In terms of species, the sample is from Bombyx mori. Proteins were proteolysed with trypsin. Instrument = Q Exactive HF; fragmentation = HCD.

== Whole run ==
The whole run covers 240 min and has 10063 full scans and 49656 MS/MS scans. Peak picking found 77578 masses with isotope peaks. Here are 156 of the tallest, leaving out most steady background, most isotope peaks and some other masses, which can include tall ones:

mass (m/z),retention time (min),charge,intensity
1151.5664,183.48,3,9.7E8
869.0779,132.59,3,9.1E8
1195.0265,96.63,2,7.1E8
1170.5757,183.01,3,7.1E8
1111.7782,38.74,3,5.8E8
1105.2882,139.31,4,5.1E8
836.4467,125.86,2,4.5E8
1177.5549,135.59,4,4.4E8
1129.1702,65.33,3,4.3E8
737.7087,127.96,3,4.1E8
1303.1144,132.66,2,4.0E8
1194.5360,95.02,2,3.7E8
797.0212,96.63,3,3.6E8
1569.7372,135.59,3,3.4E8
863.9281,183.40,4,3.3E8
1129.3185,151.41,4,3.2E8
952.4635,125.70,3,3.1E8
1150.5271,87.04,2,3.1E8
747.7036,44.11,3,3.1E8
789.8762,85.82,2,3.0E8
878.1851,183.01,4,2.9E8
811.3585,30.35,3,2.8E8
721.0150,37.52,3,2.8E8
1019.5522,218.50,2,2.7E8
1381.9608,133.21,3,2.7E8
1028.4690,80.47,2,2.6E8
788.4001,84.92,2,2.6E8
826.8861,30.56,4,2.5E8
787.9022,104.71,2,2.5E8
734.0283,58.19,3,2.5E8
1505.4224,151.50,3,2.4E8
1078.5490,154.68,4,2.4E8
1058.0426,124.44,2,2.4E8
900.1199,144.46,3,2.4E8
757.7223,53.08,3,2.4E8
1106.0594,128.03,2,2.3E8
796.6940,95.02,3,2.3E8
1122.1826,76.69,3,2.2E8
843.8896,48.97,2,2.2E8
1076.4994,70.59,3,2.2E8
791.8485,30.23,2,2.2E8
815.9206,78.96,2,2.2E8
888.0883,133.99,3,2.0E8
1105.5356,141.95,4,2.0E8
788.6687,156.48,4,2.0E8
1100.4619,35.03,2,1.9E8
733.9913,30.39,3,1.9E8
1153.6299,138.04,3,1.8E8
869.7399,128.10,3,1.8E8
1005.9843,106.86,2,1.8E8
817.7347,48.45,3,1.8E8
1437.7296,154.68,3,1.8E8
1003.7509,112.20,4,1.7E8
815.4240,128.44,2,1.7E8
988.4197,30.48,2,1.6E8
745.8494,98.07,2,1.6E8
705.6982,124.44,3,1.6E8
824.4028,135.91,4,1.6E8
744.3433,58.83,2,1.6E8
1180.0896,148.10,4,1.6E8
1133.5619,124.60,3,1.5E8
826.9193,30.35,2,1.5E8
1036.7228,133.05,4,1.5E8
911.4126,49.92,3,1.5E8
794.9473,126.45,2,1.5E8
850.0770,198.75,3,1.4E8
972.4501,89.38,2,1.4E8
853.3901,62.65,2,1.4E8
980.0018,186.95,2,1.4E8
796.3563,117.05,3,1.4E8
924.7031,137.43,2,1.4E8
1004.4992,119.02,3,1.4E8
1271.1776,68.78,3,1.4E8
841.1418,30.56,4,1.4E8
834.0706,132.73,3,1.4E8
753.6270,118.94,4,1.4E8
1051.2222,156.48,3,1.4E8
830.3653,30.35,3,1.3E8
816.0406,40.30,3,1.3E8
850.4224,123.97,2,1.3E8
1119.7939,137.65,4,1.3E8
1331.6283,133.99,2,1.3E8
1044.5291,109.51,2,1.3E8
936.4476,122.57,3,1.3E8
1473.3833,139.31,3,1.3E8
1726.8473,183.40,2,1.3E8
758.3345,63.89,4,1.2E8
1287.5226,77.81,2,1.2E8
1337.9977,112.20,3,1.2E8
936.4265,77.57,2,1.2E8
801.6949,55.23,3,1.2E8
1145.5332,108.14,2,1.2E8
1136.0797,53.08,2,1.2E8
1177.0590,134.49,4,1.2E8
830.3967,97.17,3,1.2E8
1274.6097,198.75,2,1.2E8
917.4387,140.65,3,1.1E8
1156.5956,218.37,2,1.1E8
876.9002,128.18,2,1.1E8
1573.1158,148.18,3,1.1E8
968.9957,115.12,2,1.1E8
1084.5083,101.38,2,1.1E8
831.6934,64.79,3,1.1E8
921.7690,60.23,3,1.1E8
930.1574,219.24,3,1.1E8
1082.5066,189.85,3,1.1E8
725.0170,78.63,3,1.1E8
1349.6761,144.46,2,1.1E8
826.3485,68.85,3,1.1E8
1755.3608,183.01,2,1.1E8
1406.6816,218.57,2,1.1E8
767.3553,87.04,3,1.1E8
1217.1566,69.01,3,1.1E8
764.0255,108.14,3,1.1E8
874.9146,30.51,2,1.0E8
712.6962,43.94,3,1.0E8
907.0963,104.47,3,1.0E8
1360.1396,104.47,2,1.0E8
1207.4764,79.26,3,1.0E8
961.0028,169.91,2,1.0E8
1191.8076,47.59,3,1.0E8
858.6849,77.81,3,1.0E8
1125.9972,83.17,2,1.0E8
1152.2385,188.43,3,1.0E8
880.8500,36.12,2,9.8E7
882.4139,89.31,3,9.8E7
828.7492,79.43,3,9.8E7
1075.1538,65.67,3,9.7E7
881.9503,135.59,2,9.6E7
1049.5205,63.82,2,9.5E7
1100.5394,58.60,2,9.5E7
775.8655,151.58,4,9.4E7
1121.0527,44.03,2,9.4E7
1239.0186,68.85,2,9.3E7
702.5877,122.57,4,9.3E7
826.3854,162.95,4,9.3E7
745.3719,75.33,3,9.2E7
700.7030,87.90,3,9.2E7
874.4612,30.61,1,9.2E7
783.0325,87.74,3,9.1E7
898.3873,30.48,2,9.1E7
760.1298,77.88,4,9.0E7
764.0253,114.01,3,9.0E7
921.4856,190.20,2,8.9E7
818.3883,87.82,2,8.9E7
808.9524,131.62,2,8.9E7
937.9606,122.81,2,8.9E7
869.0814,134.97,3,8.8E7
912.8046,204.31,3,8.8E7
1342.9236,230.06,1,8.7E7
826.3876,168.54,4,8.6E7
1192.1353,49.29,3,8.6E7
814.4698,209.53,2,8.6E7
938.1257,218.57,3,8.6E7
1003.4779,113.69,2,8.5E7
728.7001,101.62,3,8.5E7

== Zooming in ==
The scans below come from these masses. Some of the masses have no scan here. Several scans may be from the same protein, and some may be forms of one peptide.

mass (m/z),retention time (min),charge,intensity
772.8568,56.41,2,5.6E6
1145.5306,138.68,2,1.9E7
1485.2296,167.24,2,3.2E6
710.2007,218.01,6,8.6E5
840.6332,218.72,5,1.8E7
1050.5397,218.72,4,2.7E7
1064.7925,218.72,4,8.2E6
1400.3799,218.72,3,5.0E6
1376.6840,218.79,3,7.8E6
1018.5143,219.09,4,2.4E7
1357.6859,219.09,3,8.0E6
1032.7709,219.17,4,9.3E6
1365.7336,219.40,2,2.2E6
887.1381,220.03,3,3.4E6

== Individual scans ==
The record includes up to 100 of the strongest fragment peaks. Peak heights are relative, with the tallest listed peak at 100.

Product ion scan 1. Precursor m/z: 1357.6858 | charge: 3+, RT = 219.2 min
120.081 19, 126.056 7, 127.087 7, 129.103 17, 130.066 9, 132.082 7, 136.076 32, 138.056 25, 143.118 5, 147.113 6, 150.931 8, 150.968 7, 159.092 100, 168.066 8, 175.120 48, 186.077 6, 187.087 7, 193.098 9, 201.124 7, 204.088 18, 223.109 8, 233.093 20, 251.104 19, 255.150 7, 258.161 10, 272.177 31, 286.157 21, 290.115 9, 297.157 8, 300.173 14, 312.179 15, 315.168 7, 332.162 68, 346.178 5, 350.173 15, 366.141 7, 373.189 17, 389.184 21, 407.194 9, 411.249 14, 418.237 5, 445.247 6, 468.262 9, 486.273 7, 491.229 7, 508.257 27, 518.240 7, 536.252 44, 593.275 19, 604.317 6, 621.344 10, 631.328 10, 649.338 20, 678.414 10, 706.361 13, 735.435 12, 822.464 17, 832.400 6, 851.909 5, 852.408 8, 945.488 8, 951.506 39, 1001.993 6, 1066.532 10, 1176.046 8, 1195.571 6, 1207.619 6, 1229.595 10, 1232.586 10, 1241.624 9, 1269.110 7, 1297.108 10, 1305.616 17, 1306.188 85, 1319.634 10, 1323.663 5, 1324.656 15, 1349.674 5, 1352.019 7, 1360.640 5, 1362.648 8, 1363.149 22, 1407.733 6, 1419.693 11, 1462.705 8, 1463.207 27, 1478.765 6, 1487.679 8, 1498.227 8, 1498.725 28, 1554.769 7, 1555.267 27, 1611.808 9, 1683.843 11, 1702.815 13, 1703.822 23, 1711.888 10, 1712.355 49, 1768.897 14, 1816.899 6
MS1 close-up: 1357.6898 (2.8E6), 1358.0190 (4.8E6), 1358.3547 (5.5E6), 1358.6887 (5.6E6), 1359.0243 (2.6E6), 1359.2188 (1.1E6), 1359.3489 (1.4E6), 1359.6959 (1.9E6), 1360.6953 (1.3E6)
Assignment: YSVWIGGSILASLSTFQQMWISKEEYDESGPGIVHR
Confidence: very high
Protein: Actin, muscle-type A1 (P07836)
What each peak is:
120.08 → F immonium
136.08 → Y immonium
159.09 → W immonium
175.12 → y1
201.12 → internal SI
223.11 → a2
233.09 → b2-H2O
251.10 → b2
258.16 → internal VW-CO
272.18 → internal WI-CO
286.16 → internal VW
300.17 → internal WI
312.18 → y2
315.17 → internal IGGS
332.16 → b3-H2O
350.17 → b3
373.19 → internal SVW
411.25 → y3
486.27 → internal SVWI
508.26 → a4
518.24 → b4-H2O
536.25 → b4
621.34 → a5
631.33 → b5-H2O
649.34 → b5
678.41 → y6
706.36 → b6
735.44 → y7
822.46 → y8
832.40 → b8-H2O
851.91 → y15²⁺
852.41 → y15²⁺ M+1
945.49 → b9-H2O
951.51 → y9
1066.53 → y10
1229.60 → y11
1362.65 → y23²⁺
1363.15 → y23²⁺ M+1
1462.71 → y25²⁺
1463.21 → y25²⁺ M+1
1487.68 → y13
1498.23 → y26²⁺
1498.73 → y26²⁺ M+1
1554.77 → y27²⁺
1702.82 → y15
1703.82 → y15 M+1

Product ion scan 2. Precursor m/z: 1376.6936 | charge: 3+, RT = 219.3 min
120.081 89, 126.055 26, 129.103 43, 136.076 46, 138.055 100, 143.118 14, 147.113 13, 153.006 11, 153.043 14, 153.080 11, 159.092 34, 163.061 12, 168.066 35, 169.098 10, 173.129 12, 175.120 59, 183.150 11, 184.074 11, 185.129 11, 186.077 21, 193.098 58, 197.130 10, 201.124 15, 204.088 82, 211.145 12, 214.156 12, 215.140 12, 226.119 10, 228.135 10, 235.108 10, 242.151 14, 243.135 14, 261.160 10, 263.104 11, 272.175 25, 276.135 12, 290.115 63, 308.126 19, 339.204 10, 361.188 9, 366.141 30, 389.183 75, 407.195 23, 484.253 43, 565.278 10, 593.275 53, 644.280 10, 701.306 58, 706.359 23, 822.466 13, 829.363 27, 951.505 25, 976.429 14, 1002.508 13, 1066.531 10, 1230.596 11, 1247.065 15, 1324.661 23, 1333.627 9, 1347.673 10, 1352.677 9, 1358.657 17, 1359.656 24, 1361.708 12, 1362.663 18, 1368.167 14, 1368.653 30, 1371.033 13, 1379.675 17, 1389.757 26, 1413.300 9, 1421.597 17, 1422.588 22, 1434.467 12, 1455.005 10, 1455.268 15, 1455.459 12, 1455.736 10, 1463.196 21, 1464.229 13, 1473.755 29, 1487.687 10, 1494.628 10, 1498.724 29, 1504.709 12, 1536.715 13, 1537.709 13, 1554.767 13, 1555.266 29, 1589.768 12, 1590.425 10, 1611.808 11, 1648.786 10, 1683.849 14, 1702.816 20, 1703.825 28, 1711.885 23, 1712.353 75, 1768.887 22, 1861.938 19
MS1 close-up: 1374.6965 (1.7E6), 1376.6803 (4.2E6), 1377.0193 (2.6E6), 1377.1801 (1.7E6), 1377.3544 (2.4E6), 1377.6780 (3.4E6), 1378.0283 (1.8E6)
Assignment: (cam)-YSVWIGGSILASLSTFQQMWISKEEYDESGPGIVHR
Confidence: low
Protein: Actin, muscle-type A1 (P07836), if the peptide is right
What each peak is:
120.08 → F immonium
136.08 → Y immonium
159.09 → W immonium
175.12 → y1
193.10 → a1
228.14 → internal IGG
290.12 → b2-H2O
308.13 → b2
389.18 → b3-H2O
407.20 → b3
565.28 → a4
593.28 → b4
706.36 → b5
822.47 → y8
951.51 → y9
1002.51 → b9-H2O
1066.53 → y10
1487.69 → y13
1554.77 → y27²⁺
1555.27 → y27²⁺ M+1
1702.82 → y15
1703.83 → y15 M+1

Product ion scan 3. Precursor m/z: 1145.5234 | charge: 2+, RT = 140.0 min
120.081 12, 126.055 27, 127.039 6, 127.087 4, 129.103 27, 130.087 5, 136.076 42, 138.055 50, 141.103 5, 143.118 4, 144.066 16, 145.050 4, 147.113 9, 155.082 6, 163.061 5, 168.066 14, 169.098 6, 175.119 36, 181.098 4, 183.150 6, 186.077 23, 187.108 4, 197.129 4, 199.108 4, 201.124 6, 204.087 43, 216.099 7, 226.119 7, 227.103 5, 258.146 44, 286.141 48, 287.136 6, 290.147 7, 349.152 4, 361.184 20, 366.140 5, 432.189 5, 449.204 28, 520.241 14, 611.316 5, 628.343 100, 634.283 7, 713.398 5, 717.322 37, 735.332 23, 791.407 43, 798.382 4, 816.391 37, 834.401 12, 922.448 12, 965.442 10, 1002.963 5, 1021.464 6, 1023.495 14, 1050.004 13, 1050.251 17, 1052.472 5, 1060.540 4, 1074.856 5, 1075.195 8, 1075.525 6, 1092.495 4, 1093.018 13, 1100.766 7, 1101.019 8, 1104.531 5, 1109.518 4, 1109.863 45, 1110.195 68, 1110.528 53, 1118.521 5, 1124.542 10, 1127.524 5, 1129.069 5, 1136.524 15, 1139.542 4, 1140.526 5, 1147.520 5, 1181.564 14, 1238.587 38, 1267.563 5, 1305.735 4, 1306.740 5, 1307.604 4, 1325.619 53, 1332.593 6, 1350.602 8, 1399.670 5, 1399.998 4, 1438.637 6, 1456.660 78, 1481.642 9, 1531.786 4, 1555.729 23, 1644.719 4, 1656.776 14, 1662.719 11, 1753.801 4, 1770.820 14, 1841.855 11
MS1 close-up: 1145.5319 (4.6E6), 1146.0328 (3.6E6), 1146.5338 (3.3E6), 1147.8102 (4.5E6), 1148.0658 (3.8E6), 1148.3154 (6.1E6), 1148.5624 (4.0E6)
Assignment: (cam)-DLYANTVMSGGTTMYPGIADR
Confidence: low
Next best: D(cam)LYANTVMSGGTTMYPGIADR [very low]
The fragments leave the site open.
Protein: Actin, muscle-type A1 (P07836), if the peptide is right
What each peak is for the leading candidate:
127.09 → internal PG-CO
136.08 → Y immonium
155.08 → internal PG
175.12 → y1
201.12 → internal TV
216.10 → internal NT
258.15 → a2
286.14 → b2
287.14 → internal ANT
290.15 → y2
349.15 → internal YAN
361.18 → y3
449.20 → b3
520.24 → b4
611.32 → y6-NH3
628.34 → y6
634.28 → b5
717.32 → b6-H2O
735.33 → b6
791.41 → y7
816.39 → b7-H2O
834.40 → b7
922.45 → y8
965.44 → b8
1002.96 → y19²⁺
1023.50 → y9
1052.47 → b9
1124.54 → y10
1136.52 → precursor-H2O²⁺
1181.56 → y11
1238.59 → y12
1267.56 → b12
1307.60 → y13-H2O
1325.62 → y13
1350.60 → b13-H2O
1438.64 → y14-H2O
1456.66 → y14
1481.64 → b14-H2O
1555.73 → y15
1644.72 → b15-H2O
1656.78 → y16
1662.72 → b15
1753.80 → y17-NH3
1770.82 → y17
1841.86 → y18

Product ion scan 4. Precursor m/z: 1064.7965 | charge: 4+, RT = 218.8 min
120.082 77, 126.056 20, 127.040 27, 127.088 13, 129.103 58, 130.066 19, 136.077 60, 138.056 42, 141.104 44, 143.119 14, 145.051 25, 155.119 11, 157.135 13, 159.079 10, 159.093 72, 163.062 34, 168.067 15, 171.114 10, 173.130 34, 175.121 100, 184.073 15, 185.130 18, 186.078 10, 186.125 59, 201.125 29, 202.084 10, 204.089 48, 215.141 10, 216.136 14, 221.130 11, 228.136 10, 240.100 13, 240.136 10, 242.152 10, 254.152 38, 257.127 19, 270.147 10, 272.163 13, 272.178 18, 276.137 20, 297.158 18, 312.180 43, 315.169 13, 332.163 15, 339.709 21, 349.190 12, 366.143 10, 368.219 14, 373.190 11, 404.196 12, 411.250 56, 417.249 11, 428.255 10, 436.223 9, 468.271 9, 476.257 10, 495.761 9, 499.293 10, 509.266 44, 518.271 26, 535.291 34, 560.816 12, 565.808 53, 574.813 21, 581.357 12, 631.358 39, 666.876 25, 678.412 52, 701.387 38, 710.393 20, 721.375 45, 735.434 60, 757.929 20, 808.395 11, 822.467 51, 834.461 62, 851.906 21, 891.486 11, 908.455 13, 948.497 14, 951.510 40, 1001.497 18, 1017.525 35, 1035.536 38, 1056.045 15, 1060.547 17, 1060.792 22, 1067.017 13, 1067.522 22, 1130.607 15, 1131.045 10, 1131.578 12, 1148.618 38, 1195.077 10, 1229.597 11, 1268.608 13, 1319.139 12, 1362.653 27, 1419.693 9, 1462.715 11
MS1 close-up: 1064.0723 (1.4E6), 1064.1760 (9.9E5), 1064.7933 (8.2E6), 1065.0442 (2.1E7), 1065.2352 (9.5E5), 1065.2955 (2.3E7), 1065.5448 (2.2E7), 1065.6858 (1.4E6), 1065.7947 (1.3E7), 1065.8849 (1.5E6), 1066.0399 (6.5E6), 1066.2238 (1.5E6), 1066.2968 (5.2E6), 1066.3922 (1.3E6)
Compared with scan 1, the neutral mass is about 185.12 Da heavier. The peaks in common include that scan's y6, y7, y8, y9, y11, y15²⁺, y23²⁺ and y25²⁺. Moved by the same mass: scan 1's b2 to 436.22 (b3 here), b3 to 535.29 (b4 here), b4 to 721.38 (b5 here), b5 to 834.46 (b6 here), b6 to 891.49 (b7 here).
Assignment: (cam)-KYSVWIGGSILASLSTFQQMWISKEEYDESGPGIVHR
Confidence: high
Protein: Actin, muscle-type A1 (P07836)
What each peak is:
120.08 → F immonium
136.08 → Y immonium
143.12 → internal IG-CO
157.14 → internal LA-CO
159.08 → internal AS
159.09 → W immonium
171.11 → internal IG
173.13 → internal SI-CO
175.12 → y1
184.07 → internal GGS-H2O
185.13 → internal LA
186.13 → b1
201.13 → internal SI
202.08 → internal GGS
216.14 → internal SK
228.14 → internal IGG
254.15 → internal LAS-H2O
257.13 → internal QQ
272.16 → internal LAS
276.14 → internal FQ
312.18 → y2
315.17 → internal IGGS
332.16 → b2-NH3
339.71 → y6²⁺
349.19 → b2
368.22 → y7²⁺
373.19 → internal SVW
404.20 → internal FQQ
411.25 → y3
436.22 → b3
476.26 → y9²⁺
509.27 → b9-H2O²⁺
518.27 → b9²⁺
535.29 → b4
565.81 → b10-H2O²⁺
574.81 → b10²⁺
581.36 → y5
631.36 → b11²⁺
666.88 → b12²⁺
678.41 → y6
701.39 → b13-H2O²⁺
710.39 → b13²⁺
721.38 → b5
735.43 → y7
757.93 → b14-H2O²⁺
808.40 → y14²⁺
822.47 → y8
834.46 → b6
851.91 → y15²⁺
891.49 → b7
908.46 → y16²⁺
948.50 → b8
951.51 → y9
1001.50 → y17²⁺
1017.53 → b9-H2O
1035.54 → b9
1067.02 → y18²⁺
1067.52 → y18²⁺ M+1
1130.61 → b10-H2O
1131.05 → y19²⁺
1148.62 → b10
1195.08 → y20²⁺
1229.60 → y11
1268.61 → y21²⁺
1319.14 → y22²⁺
1362.65 → y23²⁺
1462.72 → y25²⁺

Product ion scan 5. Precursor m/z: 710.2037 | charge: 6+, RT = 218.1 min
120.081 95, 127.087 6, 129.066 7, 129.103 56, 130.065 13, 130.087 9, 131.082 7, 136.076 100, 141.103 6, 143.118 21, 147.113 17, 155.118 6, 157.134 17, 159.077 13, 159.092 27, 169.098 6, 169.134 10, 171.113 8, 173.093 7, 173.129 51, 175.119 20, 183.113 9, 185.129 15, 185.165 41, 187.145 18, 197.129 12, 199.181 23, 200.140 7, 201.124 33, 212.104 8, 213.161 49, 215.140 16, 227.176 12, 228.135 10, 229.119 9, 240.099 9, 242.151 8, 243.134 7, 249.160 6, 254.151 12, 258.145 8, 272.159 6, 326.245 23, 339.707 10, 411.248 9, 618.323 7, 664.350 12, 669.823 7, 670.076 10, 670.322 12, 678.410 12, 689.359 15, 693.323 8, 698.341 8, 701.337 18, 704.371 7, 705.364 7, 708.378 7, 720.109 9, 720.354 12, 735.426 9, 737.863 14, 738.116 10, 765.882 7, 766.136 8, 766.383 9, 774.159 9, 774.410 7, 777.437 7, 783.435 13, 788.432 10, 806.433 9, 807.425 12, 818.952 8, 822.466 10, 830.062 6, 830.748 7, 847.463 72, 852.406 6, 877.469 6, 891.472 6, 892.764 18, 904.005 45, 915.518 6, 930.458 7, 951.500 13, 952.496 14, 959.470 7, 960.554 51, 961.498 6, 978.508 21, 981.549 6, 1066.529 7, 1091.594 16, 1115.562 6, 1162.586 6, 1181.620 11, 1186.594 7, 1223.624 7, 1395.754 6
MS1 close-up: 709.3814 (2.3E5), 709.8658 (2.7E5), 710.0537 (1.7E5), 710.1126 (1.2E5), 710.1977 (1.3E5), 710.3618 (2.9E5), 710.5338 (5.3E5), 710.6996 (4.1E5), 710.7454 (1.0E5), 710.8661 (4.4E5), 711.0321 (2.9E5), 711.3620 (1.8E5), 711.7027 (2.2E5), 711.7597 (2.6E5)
Same neutral mass and time as scan 4, whose b7, y3, y6, y6²⁺, y7, y8 and y9 are here too. So it is probably the same peptide, though this scan can't settle it alone.
Assignment: no confident match

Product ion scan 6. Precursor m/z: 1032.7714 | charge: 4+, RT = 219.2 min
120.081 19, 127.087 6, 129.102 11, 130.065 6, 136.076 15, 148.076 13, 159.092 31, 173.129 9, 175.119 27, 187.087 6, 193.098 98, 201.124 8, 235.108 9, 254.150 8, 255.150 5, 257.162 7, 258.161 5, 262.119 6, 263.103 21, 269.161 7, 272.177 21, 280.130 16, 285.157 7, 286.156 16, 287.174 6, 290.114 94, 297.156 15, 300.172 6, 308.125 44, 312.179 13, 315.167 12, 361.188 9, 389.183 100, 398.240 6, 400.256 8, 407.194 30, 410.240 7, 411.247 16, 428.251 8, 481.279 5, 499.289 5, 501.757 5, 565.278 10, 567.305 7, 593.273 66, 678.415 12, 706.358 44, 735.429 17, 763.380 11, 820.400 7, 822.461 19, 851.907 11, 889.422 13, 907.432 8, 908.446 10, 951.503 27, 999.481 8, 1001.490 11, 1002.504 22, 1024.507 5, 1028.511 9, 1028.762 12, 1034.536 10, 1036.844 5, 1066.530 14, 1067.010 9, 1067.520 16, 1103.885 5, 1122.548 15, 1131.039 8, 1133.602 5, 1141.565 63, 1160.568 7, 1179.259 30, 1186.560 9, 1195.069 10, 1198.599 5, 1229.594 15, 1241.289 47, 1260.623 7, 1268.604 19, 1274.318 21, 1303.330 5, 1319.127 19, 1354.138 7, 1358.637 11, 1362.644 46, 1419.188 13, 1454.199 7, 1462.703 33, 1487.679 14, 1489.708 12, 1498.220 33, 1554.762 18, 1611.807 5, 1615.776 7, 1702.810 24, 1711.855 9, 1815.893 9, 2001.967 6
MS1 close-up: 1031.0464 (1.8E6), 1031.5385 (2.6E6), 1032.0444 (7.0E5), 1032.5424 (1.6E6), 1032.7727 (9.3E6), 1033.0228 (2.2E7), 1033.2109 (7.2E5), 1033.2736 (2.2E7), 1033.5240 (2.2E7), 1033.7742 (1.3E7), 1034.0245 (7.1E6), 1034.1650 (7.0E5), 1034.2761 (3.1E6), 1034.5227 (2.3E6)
Compared with scan 1, this peptide measures about 57.02 Da heavier. Shared peaks include that scan's y11, y13, y15, y15²⁺, y23²⁺, y25²⁺, y26²⁺ and y27²⁺. Moved by the same mass: scan 1's b2 to 308.13, b3 to 407.19, b4 to 593.27, b5 to 706.36, b6 to 763.38.
Assignment: (cam)-YSVWIGGSILASLSTFQQMWISKEEYDESGPGIVHR
Confidence: high
Protein: Actin, muscle-type A1 (P07836)
What each peak is:
120.08 → F immonium
136.08 → Y immonium
159.09 → W immonium
173.13 → internal SI-CO
175.12 → y1
193.10 → a1
201.12 → internal SI
258.16 → internal VW-CO
272.18 → internal WI-CO
280.13 → a2
286.16 → internal VW
290.11 → b2-H2O
300.17 → internal WI
308.13 → b2
312.18 → y2
315.17 → internal IGGS
389.18 → b3-H2O
407.19 → b3
411.25 → y3
565.28 → a4
593.27 → b4
706.36 → b5
735.43 → y7
763.38 → b6
820.40 → b7
822.46 → y8
851.91 → y15²⁺
889.42 → b8-H2O
907.43 → b8
908.45 → y16²⁺
951.50 → y9
1001.49 → y17²⁺
1002.50 → b9-H2O
1028.51 → precursor-NH3⁴⁺
1028.76 → precursor-NH3⁴⁺ M+1
1036.84 → y27³⁺
1066.53 → y10
1067.01 → y18²⁺
1067.52 → y18²⁺ M+1
1122.55 → y30³⁺
1131.04 → y19²⁺
1133.60 → b10
1141.57 → y31³⁺
1179.26 → y32³⁺
1186.56 → y20-NH3²⁺
1195.07 → y20²⁺
1229.59 → y11
1241.29 → y33³⁺
1268.60 → y21²⁺
1274.32 → y34³⁺
1303.33 → y35³⁺
1319.13 → y22²⁺
1354.14 → y23-NH3²⁺
1358.64 → y12
1362.64 → y23²⁺
1419.19 → y24²⁺
1454.20 → y25-NH3²⁺
1462.70 → y25²⁺
1487.68 → y13
1489.71 → y26-NH3²⁺
1498.22 → y26²⁺
1554.76 → y27²⁺
1615.78 → y14
1702.81 → y15
1711.86 → y31²⁺
1815.89 → y16
2001.97 → y17

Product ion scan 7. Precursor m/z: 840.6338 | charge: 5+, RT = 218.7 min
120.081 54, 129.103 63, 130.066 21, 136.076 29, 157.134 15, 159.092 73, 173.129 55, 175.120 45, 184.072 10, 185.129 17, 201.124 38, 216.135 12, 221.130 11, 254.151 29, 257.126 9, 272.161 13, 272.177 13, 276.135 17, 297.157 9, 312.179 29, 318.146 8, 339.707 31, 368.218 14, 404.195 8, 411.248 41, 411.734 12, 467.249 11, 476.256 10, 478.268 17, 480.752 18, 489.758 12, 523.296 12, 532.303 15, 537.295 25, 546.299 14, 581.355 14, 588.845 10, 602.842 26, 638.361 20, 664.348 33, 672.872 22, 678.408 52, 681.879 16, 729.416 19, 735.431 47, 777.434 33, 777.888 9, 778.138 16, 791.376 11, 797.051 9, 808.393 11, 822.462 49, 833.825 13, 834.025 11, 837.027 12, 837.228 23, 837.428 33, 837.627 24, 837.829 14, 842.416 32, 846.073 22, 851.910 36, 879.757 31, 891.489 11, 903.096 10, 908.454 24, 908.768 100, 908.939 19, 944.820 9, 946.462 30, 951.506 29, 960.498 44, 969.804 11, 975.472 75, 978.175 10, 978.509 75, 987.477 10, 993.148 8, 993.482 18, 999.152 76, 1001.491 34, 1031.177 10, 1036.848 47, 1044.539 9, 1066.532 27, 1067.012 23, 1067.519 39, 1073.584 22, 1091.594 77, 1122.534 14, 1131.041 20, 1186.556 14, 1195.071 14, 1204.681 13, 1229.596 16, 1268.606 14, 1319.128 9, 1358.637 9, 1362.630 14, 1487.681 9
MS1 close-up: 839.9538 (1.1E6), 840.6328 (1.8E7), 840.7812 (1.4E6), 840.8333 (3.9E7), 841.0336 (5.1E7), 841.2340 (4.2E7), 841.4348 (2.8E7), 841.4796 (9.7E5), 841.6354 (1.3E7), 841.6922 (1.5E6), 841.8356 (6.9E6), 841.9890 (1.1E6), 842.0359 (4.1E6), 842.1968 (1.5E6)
Compared with scan 4, this peptide measures about 57.02 Da lighter. Recurring here: that scan's y15²⁺, y16²⁺, y17²⁺, y18²⁺, y19²⁺, y20²⁺, y21²⁺ and y22²⁺. Shifted by that mass, divided by the ion's charge: scan 4's b4 to 478.27, b5 to 664.35, b6 to 777.43, b9 to 978.51, b9²⁺ to 489.76.
Assignment: KYSVWIGGSILASLSTFQQMWISKEEYDESGPGIVHR
Confidence: very high
Protein: Actin, muscle-type A1 (P07836)
What each peak is:
120.08 → F immonium
136.08 → Y immonium
157.13 → internal LA-CO
159.09 → W immonium
173.13 → internal SI-CO
175.12 → y1
185.13 → internal LA
201.12 → internal SI
216.14 → internal SK
254.15 → internal LAS-H2O
257.13 → internal QQ
272.16 → internal LAS
276.14 → internal FQ
312.18 → y2
339.71 → y6²⁺
368.22 → y7²⁺
404.20 → internal FQQ
411.25 → y3
411.73 → y8²⁺
467.25 → y9-H2O²⁺
476.26 → y9²⁺
478.27 → b4
480.75 → b9-H2O²⁺
489.76 → b9²⁺
537.30 → b10-H2O²⁺
546.30 → b10²⁺
581.36 → y5
602.84 → b11²⁺
638.36 → b12²⁺
664.35 → b5
672.87 → b13-H2O²⁺
678.41 → y6
681.88 → b13²⁺
729.42 → b14-H2O²⁺
735.43 → y7
777.43 → b6
797.05 → y20³⁺
808.39 → y14²⁺
822.46 → y8
837.03 → precursor-H2O⁵⁺
837.23 → precursor-NH3⁵⁺
837.43 → precursor-NH3⁵⁺ M+1
837.63 → precursor-NH3⁵⁺ M+2
837.83 → precursor-NH3⁵⁺ M+3
846.07 → y21³⁺
851.91 → y15²⁺
879.76 → y22³⁺
908.45 → y16²⁺
908.77 → y23³⁺
946.46 → y24³⁺
951.51 → y9
960.50 → b9-H2O
975.47 → y25³⁺
978.51 → b9
999.15 → y26³⁺
1001.49 → y17²⁺
1036.85 → y27³⁺
1066.53 → y10
1067.01 → y18²⁺
1067.52 → y18²⁺ M+1
1073.58 → b10-H2O
1091.59 → b10
1131.04 → y19²⁺
1186.56 → y20-NH3²⁺
1195.07 → y20²⁺
1204.68 → b11
1229.60 → y11
1268.61 → y21²⁺
1319.13 → y22²⁺
1358.64 → y12
1487.68 → y13

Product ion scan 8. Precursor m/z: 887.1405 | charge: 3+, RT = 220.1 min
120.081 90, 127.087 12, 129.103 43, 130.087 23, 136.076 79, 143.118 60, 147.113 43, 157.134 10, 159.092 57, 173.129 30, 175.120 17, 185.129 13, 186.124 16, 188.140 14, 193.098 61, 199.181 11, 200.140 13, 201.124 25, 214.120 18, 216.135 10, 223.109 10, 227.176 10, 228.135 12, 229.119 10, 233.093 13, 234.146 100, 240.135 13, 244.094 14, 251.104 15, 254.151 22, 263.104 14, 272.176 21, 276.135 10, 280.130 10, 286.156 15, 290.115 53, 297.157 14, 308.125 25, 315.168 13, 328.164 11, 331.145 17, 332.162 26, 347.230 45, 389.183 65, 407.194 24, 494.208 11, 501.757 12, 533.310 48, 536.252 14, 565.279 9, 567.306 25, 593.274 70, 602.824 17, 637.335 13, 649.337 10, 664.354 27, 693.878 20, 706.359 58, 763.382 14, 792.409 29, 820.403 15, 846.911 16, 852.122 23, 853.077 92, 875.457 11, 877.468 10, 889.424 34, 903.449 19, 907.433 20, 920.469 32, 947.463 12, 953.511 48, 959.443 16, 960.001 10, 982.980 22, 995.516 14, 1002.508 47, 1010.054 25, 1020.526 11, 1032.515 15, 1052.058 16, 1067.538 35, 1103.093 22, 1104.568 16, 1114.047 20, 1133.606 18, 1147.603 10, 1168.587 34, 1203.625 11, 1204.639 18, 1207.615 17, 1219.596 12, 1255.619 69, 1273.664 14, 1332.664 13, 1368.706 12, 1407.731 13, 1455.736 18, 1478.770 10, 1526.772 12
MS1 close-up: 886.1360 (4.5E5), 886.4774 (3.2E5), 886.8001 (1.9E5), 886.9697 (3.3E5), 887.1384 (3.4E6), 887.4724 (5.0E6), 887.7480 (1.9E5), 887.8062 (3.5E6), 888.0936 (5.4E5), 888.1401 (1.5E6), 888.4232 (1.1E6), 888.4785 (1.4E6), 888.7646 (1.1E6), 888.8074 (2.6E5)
Compared with scan 6, this peptide measures about 1468.66 Da lighter. Shared peaks include that scan's b2, b3, b4, b5, b6, b7, b8 and b10. Shifted by that mass: that scan's y14 to 147.11 (y1 here), y15 to 234.15 (y2 here), y16 to 347.23 (y3 here), y17 to 533.31 (y4 here).
Assignment: (cam)-YSVWIGGSILASLSTFQQMWISK
Confidence: moderate
Protein: Actin, muscle-type A1 (P07836) (or a close relative), if the peptide is right
What each peak is:
120.08 → F immonium
129.10 → y1-H2O
130.09 → y1-NH3
136.08 → Y immonium
147.11 → y1
157.13 → internal LA-CO
159.09 → W immonium
173.13 → internal SI-CO
185.13 → internal LA
193.10 → a1
199.18 → internal IL-CO
201.12 → internal SI
216.14 → y2-H2O
227.18 → internal IL
228.14 → internal IGG
234.15 → y2
276.14 → internal FQ
280.13 → a2
286.16 → internal VW
290.12 → b2-H2O
308.13 → b2
315.17 → internal IGGS
347.23 → y3
389.18 → b3-H2O
407.19 → b3
533.31 → y4
565.28 → a4
593.27 → b4
664.35 → y5
706.36 → b5
763.38 → b6
792.41 → y6
820.40 → b7
889.42 → b8-H2O
903.45 → y7-NH3
907.43 → b8
920.47 → y7
1002.51 → b9-H2O
1020.53 → b9
1067.54 → y8
1133.61 → b10
1168.59 → y9
1204.64 → b11
1255.62 → y10
1273.66 → b12-H2O
1368.71 → y11
1455.74 → y12
1526.77 → y13

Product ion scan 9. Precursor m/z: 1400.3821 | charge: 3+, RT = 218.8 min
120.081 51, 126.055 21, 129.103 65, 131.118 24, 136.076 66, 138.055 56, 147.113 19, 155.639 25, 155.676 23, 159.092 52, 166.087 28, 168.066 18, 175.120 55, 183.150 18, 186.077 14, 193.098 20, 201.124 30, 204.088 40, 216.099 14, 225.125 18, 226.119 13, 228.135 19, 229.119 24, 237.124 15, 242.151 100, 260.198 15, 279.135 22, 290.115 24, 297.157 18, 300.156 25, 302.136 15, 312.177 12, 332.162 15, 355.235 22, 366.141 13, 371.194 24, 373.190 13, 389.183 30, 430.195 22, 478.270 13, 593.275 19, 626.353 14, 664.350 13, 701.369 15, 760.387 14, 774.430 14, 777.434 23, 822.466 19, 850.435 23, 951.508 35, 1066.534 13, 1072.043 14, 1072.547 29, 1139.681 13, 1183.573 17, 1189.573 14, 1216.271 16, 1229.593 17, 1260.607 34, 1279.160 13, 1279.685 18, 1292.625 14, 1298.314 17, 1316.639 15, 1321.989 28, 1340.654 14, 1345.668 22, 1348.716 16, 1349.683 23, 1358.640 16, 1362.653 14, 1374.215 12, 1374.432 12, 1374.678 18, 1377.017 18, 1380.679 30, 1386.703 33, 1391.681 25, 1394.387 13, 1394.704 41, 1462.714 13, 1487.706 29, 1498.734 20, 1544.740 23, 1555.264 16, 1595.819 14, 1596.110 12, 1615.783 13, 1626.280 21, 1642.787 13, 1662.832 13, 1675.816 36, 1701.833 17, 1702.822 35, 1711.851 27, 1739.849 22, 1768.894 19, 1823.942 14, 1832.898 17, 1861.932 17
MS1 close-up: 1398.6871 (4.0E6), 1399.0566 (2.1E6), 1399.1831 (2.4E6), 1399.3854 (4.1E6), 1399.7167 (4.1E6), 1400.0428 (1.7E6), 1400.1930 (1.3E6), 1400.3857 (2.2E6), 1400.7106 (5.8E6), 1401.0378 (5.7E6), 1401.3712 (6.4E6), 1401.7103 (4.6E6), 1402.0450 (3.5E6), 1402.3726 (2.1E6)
The same neutral mass as scan 7, in a different charge state and at about the same time. Recurring here: that scan's y1, y2, y8, y9, y10, y11, y12 and y13.
Assignment: KYSVWIGGSILASLSTFQQMWISKEEYDESGPGIVHR
Confidence: high
Protein: Actin, muscle-type A1 (P07836)
What each peak is:
120.08 → F immonium
136.08 → Y immonium
159.09 → W immonium
175.12 → y1
228.14 → internal IGG
312.18 → y2
373.19 → internal SVW
478.27 → b4
664.35 → b5
777.43 → b6
822.47 → y8
951.51 → y9
1066.53 → y10
1229.59 → y11
1358.64 → y12
1362.65 → y23²⁺
1394.39 → precursor-H2O³⁺
1394.70 → precursor-NH3³⁺
1462.71 → y25²⁺
1487.71 → y13
1615.78 → y14
1702.82 → y15
1711.85 → y31²⁺

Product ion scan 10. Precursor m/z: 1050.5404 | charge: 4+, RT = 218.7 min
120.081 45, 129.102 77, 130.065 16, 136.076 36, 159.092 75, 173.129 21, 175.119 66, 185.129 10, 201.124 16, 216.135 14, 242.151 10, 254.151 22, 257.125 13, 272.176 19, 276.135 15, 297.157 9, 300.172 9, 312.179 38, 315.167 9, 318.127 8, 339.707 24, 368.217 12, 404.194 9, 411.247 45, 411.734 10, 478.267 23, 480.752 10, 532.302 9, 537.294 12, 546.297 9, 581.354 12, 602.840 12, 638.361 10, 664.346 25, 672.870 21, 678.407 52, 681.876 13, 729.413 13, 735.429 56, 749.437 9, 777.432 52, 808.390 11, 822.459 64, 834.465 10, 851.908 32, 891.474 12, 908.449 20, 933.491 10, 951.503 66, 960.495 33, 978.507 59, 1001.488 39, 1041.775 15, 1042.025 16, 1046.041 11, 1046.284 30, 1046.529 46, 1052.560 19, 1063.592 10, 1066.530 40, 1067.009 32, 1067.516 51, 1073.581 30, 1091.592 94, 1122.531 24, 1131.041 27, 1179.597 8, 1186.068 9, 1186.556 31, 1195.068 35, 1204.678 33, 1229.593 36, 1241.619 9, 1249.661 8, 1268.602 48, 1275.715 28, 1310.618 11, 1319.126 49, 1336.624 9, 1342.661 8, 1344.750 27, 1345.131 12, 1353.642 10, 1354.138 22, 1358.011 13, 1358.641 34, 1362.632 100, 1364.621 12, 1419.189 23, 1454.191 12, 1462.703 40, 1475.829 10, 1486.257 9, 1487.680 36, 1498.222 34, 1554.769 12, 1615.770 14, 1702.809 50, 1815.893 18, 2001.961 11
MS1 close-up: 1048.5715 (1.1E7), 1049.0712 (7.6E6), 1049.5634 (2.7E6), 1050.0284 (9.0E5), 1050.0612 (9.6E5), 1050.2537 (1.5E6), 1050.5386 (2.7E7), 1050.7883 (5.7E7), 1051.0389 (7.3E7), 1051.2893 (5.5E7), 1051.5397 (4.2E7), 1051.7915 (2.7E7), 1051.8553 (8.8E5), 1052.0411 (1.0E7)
Same neutral mass as scan 7, in a different charge state and at about the same time. The peaks in common include that scan's y15²⁺, y16²⁺, y17²⁺, y18²⁺, y19²⁺, y20²⁺, y21²⁺ and y22²⁺.
Assignment: KYSVWIGGSILASLSTFQQMWISKEEYDESGPGIVHR
Confidence: very high
Protein: Actin, muscle-type A1 (P07836)
What each peak is:
120.08 → F immonium
136.08 → Y immonium
159.09 → W immonium
173.13 → internal SI-CO
175.12 → y1
185.13 → internal LA
201.12 → internal SI
216.14 → internal SK
257.13 → internal QQ
272.18 → internal WI-CO
276.14 → internal FQ
300.17 → internal WI
312.18 → y2
315.17 → internal IGGS
318.13 → internal MW
339.71 → y6²⁺
368.22 → y7²⁺
404.19 → internal FQQ
411.25 → y3
411.73 → y8²⁺
478.27 → b4
480.75 → b9-H2O²⁺
537.29 → b10-H2O²⁺
546.30 → b10²⁺
581.35 → y5
602.84 → b11²⁺
638.36 → b12²⁺
664.35 → b5
672.87 → b13-H2O²⁺
678.41 → y6
681.88 → b13²⁺
729.41 → b14-H2O²⁺
735.43 → y7
749.44 → a6
777.43 → b6
808.39 → y14²⁺
822.46 → y8
851.91 → y15²⁺
891.47 → b8
908.45 → y16²⁺
933.49 → y9-H2O
951.50 → y9
960.50 → b9-H2O
978.51 → b9
1001.49 → y17²⁺
1046.28 → precursor-NH3⁴⁺
1046.53 → precursor-NH3⁴⁺ M+1
1063.59 → a10
1066.53 → y10
1067.01 → y18²⁺
1067.52 → y18²⁺ M+1
1073.58 → b10-H2O
1091.59 → b10
1131.04 → y19²⁺
1186.07 → y20-H2O²⁺
1186.56 → y20-NH3²⁺
1195.07 → y20²⁺
1204.68 → b11
1229.59 → y11
1268.60 → y21²⁺
1275.72 → b12
1310.62 → y22-NH3²⁺
1319.13 → y22²⁺
1353.64 → y23-H2O²⁺
1354.14 → y23-NH3²⁺
1358.64 → y12
1362.63 → y23²⁺
1419.19 → y24²⁺
1454.19 → y25-NH3²⁺
1462.70 → y25²⁺
1475.83 → b14
1487.68 → y13
1498.22 → y26²⁺
1554.77 → y27²⁺
1615.77 → y14
1702.81 → y15
1815.89 → y16
2001.96 → y17

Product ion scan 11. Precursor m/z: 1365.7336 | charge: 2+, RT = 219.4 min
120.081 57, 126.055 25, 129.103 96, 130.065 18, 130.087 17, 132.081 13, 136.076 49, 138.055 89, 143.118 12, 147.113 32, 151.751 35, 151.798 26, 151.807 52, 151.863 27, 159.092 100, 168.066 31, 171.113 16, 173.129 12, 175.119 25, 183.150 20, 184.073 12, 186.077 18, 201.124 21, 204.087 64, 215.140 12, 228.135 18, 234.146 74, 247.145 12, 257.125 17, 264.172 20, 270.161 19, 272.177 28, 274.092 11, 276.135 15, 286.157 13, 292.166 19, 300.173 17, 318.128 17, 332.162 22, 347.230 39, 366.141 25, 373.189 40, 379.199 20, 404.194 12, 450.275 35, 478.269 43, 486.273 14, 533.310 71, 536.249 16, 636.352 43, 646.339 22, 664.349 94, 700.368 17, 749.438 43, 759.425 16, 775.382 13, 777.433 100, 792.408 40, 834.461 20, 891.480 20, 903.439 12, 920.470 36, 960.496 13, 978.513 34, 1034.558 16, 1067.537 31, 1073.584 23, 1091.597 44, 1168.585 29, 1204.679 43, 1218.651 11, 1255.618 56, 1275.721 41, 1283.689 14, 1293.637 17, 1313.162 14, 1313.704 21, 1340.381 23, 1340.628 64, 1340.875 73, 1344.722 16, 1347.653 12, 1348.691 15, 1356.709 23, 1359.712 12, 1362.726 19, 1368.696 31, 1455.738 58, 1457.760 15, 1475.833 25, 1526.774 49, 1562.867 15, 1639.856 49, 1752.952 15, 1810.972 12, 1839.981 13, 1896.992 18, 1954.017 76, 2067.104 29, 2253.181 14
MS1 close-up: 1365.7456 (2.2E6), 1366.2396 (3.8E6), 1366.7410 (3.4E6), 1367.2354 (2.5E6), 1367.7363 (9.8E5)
Relative to scan 9, this peptide measures about 1468.67 Da lighter. The peaks in common include scan 9's b4, b5 and b6. Shifted by that mass: scan 9's y14 to 147.11 (y1 here), y15 to 234.15 (y2 here).
Assignment: KYSVWIGGSILASLSTFQQMWISK
Confidence: very high
Protein: Actin, muscle-type A1 (P07836) (or a close relative)
What each peak is:
120.08 → F immonium
129.10 → y1-H2O
130.09 → y1-NH3
136.08 → Y immonium
143.12 → internal IG-CO
147.11 → y1
159.09 → W immonium
171.11 → internal IG
173.13 → internal SI-CO
201.12 → internal SI
228.14 → internal IGG
234.15 → y2
257.13 → internal QQ
264.17 → a2
272.18 → internal WI-CO
276.14 → internal FQ
286.16 → internal VW
292.17 → b2
300.17 → internal WI
318.13 → internal MW
347.23 → y3
373.19 → internal SVW
379.20 → b3
404.19 → internal FQQ
450.28 → a4
478.27 → b4
486.27 → internal SVWI
533.31 → y4
536.25 → internal YSVW
636.35 → a5
646.34 → b5-H2O
664.35 → b5
749.44 → a6
759.43 → b6-H2O
775.38 → y6-NH3
777.43 → b6
792.41 → y6
834.46 → b7
891.48 → b8
903.44 → y7-NH3
920.47 → y7
960.50 → b9-H2O
978.51 → b9
1067.54 → y8
1073.58 → b10-H2O
1091.60 → b10
1168.59 → y9
1204.68 → b11
1255.62 → y10
1275.72 → b12
1356.71 → precursor-H2O²⁺
1368.70 → y11
1455.74 → y12
1475.83 → b14
1526.77 → y13
1562.87 → b15
1639.86 → y14
1752.95 → y15
1810.97 → b17
1839.98 → y16
1896.99 → y17
1954.02 → y18
2067.10 → b19
2253.18 → y20

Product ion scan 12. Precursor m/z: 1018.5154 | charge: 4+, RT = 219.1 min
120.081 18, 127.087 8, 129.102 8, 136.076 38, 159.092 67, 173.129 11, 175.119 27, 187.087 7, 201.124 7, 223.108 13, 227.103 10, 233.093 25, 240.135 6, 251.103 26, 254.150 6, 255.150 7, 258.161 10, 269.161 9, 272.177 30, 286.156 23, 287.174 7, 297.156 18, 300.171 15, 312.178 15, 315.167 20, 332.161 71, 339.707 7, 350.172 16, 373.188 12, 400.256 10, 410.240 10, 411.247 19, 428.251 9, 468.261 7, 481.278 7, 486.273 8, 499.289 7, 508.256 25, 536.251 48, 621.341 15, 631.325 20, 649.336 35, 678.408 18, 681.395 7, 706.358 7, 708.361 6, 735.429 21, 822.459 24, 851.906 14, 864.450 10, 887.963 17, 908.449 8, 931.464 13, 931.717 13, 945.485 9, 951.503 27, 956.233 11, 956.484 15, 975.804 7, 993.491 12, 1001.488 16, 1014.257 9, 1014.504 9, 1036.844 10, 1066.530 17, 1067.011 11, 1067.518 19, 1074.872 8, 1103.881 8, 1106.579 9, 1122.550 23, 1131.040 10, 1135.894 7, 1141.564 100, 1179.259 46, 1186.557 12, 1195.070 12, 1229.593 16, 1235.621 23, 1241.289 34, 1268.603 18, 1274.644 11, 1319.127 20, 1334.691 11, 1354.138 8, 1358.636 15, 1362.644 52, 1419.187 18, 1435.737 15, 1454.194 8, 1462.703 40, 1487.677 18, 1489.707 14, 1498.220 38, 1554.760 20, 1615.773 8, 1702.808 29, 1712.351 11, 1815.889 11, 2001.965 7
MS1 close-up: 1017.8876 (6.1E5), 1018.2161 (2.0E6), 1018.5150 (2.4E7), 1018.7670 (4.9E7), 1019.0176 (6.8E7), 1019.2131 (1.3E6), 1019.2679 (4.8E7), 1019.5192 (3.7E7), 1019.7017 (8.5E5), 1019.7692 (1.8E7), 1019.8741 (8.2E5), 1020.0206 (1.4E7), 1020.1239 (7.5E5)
The same neutral mass as scan 1, in a different charge state and at about the same time. Shared peaks include scan 1's y11, y13, y15, y15²⁺, y23²⁺, y25²⁺, y26²⁺ and y27²⁺.
Assignment: YSVWIGGSILASLSTFQQMWISKEEYDESGPGIVHR
Confidence: very high
Protein: Actin, muscle-type A1 (P07836)
What each peak is:
120.08 → F immonium
136.08 → Y immonium
159.09 → W immonium
173.13 → internal SI-CO
175.12 → y1
201.12 → internal SI
223.11 → a2
233.09 → b2-H2O
251.10 → b2
258.16 → internal VW-CO
272.18 → internal WI-CO
286.16 → internal VW
300.17 → internal WI
312.18 → y2
315.17 → internal IGGS
332.16 → b3-H2O
339.71 → y6²⁺
350.17 → b3
373.19 → internal SVW
411.25 → y3
486.27 → internal SVWI
508.26 → a4
536.25 → b4
621.34 → a5
631.33 → b5-H2O
649.34 → b5
678.41 → y6
706.36 → b6
735.43 → y7
822.46 → y8
851.91 → y15²⁺
908.45 → y16²⁺
945.49 → b9-H2O
951.50 → y9
1001.49 → y17²⁺
1014.26 → precursor-NH3⁴⁺
1014.50 → precursor-NH3⁴⁺ M+1
1036.84 → y27³⁺
1066.53 → y10
1067.01 → y18²⁺
1067.52 → y18²⁺ M+1
1122.55 → y30³⁺
1131.04 → y19²⁺
1141.56 → y31³⁺
1179.26 → y32³⁺
1186.56 → y20-NH3²⁺
1195.07 → y20²⁺
1229.59 → y11
1241.29 → y33³⁺
1268.60 → y21²⁺
1319.13 → y22²⁺
1354.14 → y23-NH3²⁺
1358.64 → y12
1362.64 → y23²⁺
1419.19 → y24²⁺
1454.19 → y25-NH3²⁺
1462.70 → y25²⁺
1487.68 → y13
1489.71 → y26-NH3²⁺
1498.22 → y26²⁺
1554.76 → y27²⁺
1615.77 → y14
1702.81 → y15
1815.89 → y16
2001.97 → y17

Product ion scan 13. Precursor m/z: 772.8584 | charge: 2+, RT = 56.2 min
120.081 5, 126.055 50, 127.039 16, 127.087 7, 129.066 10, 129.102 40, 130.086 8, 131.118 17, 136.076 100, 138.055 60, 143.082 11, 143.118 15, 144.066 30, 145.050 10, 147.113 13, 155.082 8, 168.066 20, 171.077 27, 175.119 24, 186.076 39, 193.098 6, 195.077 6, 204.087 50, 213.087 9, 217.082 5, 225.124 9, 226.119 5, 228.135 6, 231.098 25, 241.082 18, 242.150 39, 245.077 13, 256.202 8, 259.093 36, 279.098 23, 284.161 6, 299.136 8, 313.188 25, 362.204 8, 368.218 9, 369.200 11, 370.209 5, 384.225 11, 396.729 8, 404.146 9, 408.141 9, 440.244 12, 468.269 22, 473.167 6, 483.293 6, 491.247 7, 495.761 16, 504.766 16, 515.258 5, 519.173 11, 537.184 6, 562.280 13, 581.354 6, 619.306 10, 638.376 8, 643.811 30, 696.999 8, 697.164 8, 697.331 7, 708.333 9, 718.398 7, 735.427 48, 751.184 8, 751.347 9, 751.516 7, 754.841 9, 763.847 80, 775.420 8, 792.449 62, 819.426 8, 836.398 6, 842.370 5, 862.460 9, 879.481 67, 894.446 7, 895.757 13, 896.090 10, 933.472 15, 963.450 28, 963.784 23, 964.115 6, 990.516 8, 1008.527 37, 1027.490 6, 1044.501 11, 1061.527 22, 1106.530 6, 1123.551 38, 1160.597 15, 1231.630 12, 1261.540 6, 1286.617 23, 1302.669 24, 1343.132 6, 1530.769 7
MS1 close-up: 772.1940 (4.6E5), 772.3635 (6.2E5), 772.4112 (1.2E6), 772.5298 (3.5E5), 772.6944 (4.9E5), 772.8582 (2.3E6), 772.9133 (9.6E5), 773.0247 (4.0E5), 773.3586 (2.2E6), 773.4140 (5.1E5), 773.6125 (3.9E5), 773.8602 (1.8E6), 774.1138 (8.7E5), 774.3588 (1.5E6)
Assignment: EEYDESGPGIVH(cam)R
Confidence: high
Protein: Actin, muscle-type A1 (P07836)
What each peak is:
127.09 → internal GP-CO
136.08 → Y immonium
155.08 → internal GP
175.12 → y1
217.08 → internal ES
231.10 → a2
241.08 → b2-H2O
245.08 → internal DE
259.09 → b2
279.10 → internal YD
299.14 → internal SGPG
368.22 → y6²⁺
369.20 → y2
396.73 → y7²⁺
404.15 → b3-H2O
408.14 → internal EYD
440.24 → y8²⁺
468.27 → y3
495.76 → y9-H2O²⁺
504.77 → y9²⁺
519.17 → b4-H2O
537.18 → b4
562.28 → y10²⁺
581.35 → y4
638.38 → y5
643.81 → y11²⁺
708.33 → y12²⁺
718.40 → y6-NH3
735.43 → y6
763.85 → precursor-H2O²⁺
775.42 → y7-NH3
792.45 → y7
862.46 → y8-NH3
879.48 → y8
990.52 → y9-H2O
1008.53 → y9
1106.53 → y10-NH3
1123.55 → y10
1286.62 → y11

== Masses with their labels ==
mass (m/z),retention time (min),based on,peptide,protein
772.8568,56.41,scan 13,EEYDESGPGIVH(cam)R,"Actin, muscle-type A1 (P07836)"
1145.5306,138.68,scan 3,(cam)-DLYANTVMSGGTTMYPGIADR (only a guess),"Actin, muscle-type A1 (P07836), if the peptide is right"
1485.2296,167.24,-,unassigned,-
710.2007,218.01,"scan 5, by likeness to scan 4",(cam)-KYSVWIGGSILASLSTFQQMWISKEEYDESGPGIVHR,"Actin, muscle-type A1 (P07836)"
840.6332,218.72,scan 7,KYSVWIGGSILASLSTFQQMWISKEEYDESGPGIVHR,"Actin, muscle-type A1 (P07836)"
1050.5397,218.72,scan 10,KYSVWIGGSILASLSTFQQMWISKEEYDESGPGIVHR,"Actin, muscle-type A1 (P07836)"
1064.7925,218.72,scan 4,(cam)-KYSVWIGGSILASLSTFQQMWISKEEYDESGPGIVHR,"Actin, muscle-type A1 (P07836)"
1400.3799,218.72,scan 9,KYSVWIGGSILASLSTFQQMWISKEEYDESGPGIVHR,"Actin, muscle-type A1 (P07836)"
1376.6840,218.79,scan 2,(cam)-YSVWIGGSILASLSTFQQMWISKEEYDESGPGIVHR (only a guess),"Actin, muscle-type A1 (P07836), if the peptide is right"
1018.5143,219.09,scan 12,YSVWIGGSILASLSTFQQMWISKEEYDESGPGIVHR,"Actin, muscle-type A1 (P07836)"
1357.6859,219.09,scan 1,YSVWIGGSILASLSTFQQMWISKEEYDESGPGIVHR,"Actin, muscle-type A1 (P07836)"
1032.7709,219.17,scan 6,(cam)-YSVWIGGSILASLSTFQQMWISKEEYDESGPGIVHR,"Actin, muscle-type A1 (P07836)"
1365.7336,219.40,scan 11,KYSVWIGGSILASLSTFQQMWISK,"Actin, muscle-type A1 (P07836) (or a close relative)"
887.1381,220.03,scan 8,(cam)-YSVWIGGSILASLSTFQQMWISK (uncertain),"Actin, muscle-type A1 (P07836) (or a close relative), if the peptide is right"

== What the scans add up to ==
- Scans 1, 4, 6, 7, 9, 10, 11, 12 and 13: 4 peptides of Actin, muscle-type A1 (P07836). These scans cover residues 337-373 of its 376 residues. 1 of the peptides could also come from a close relative. Scans 2, 3 and 8 may belong here too.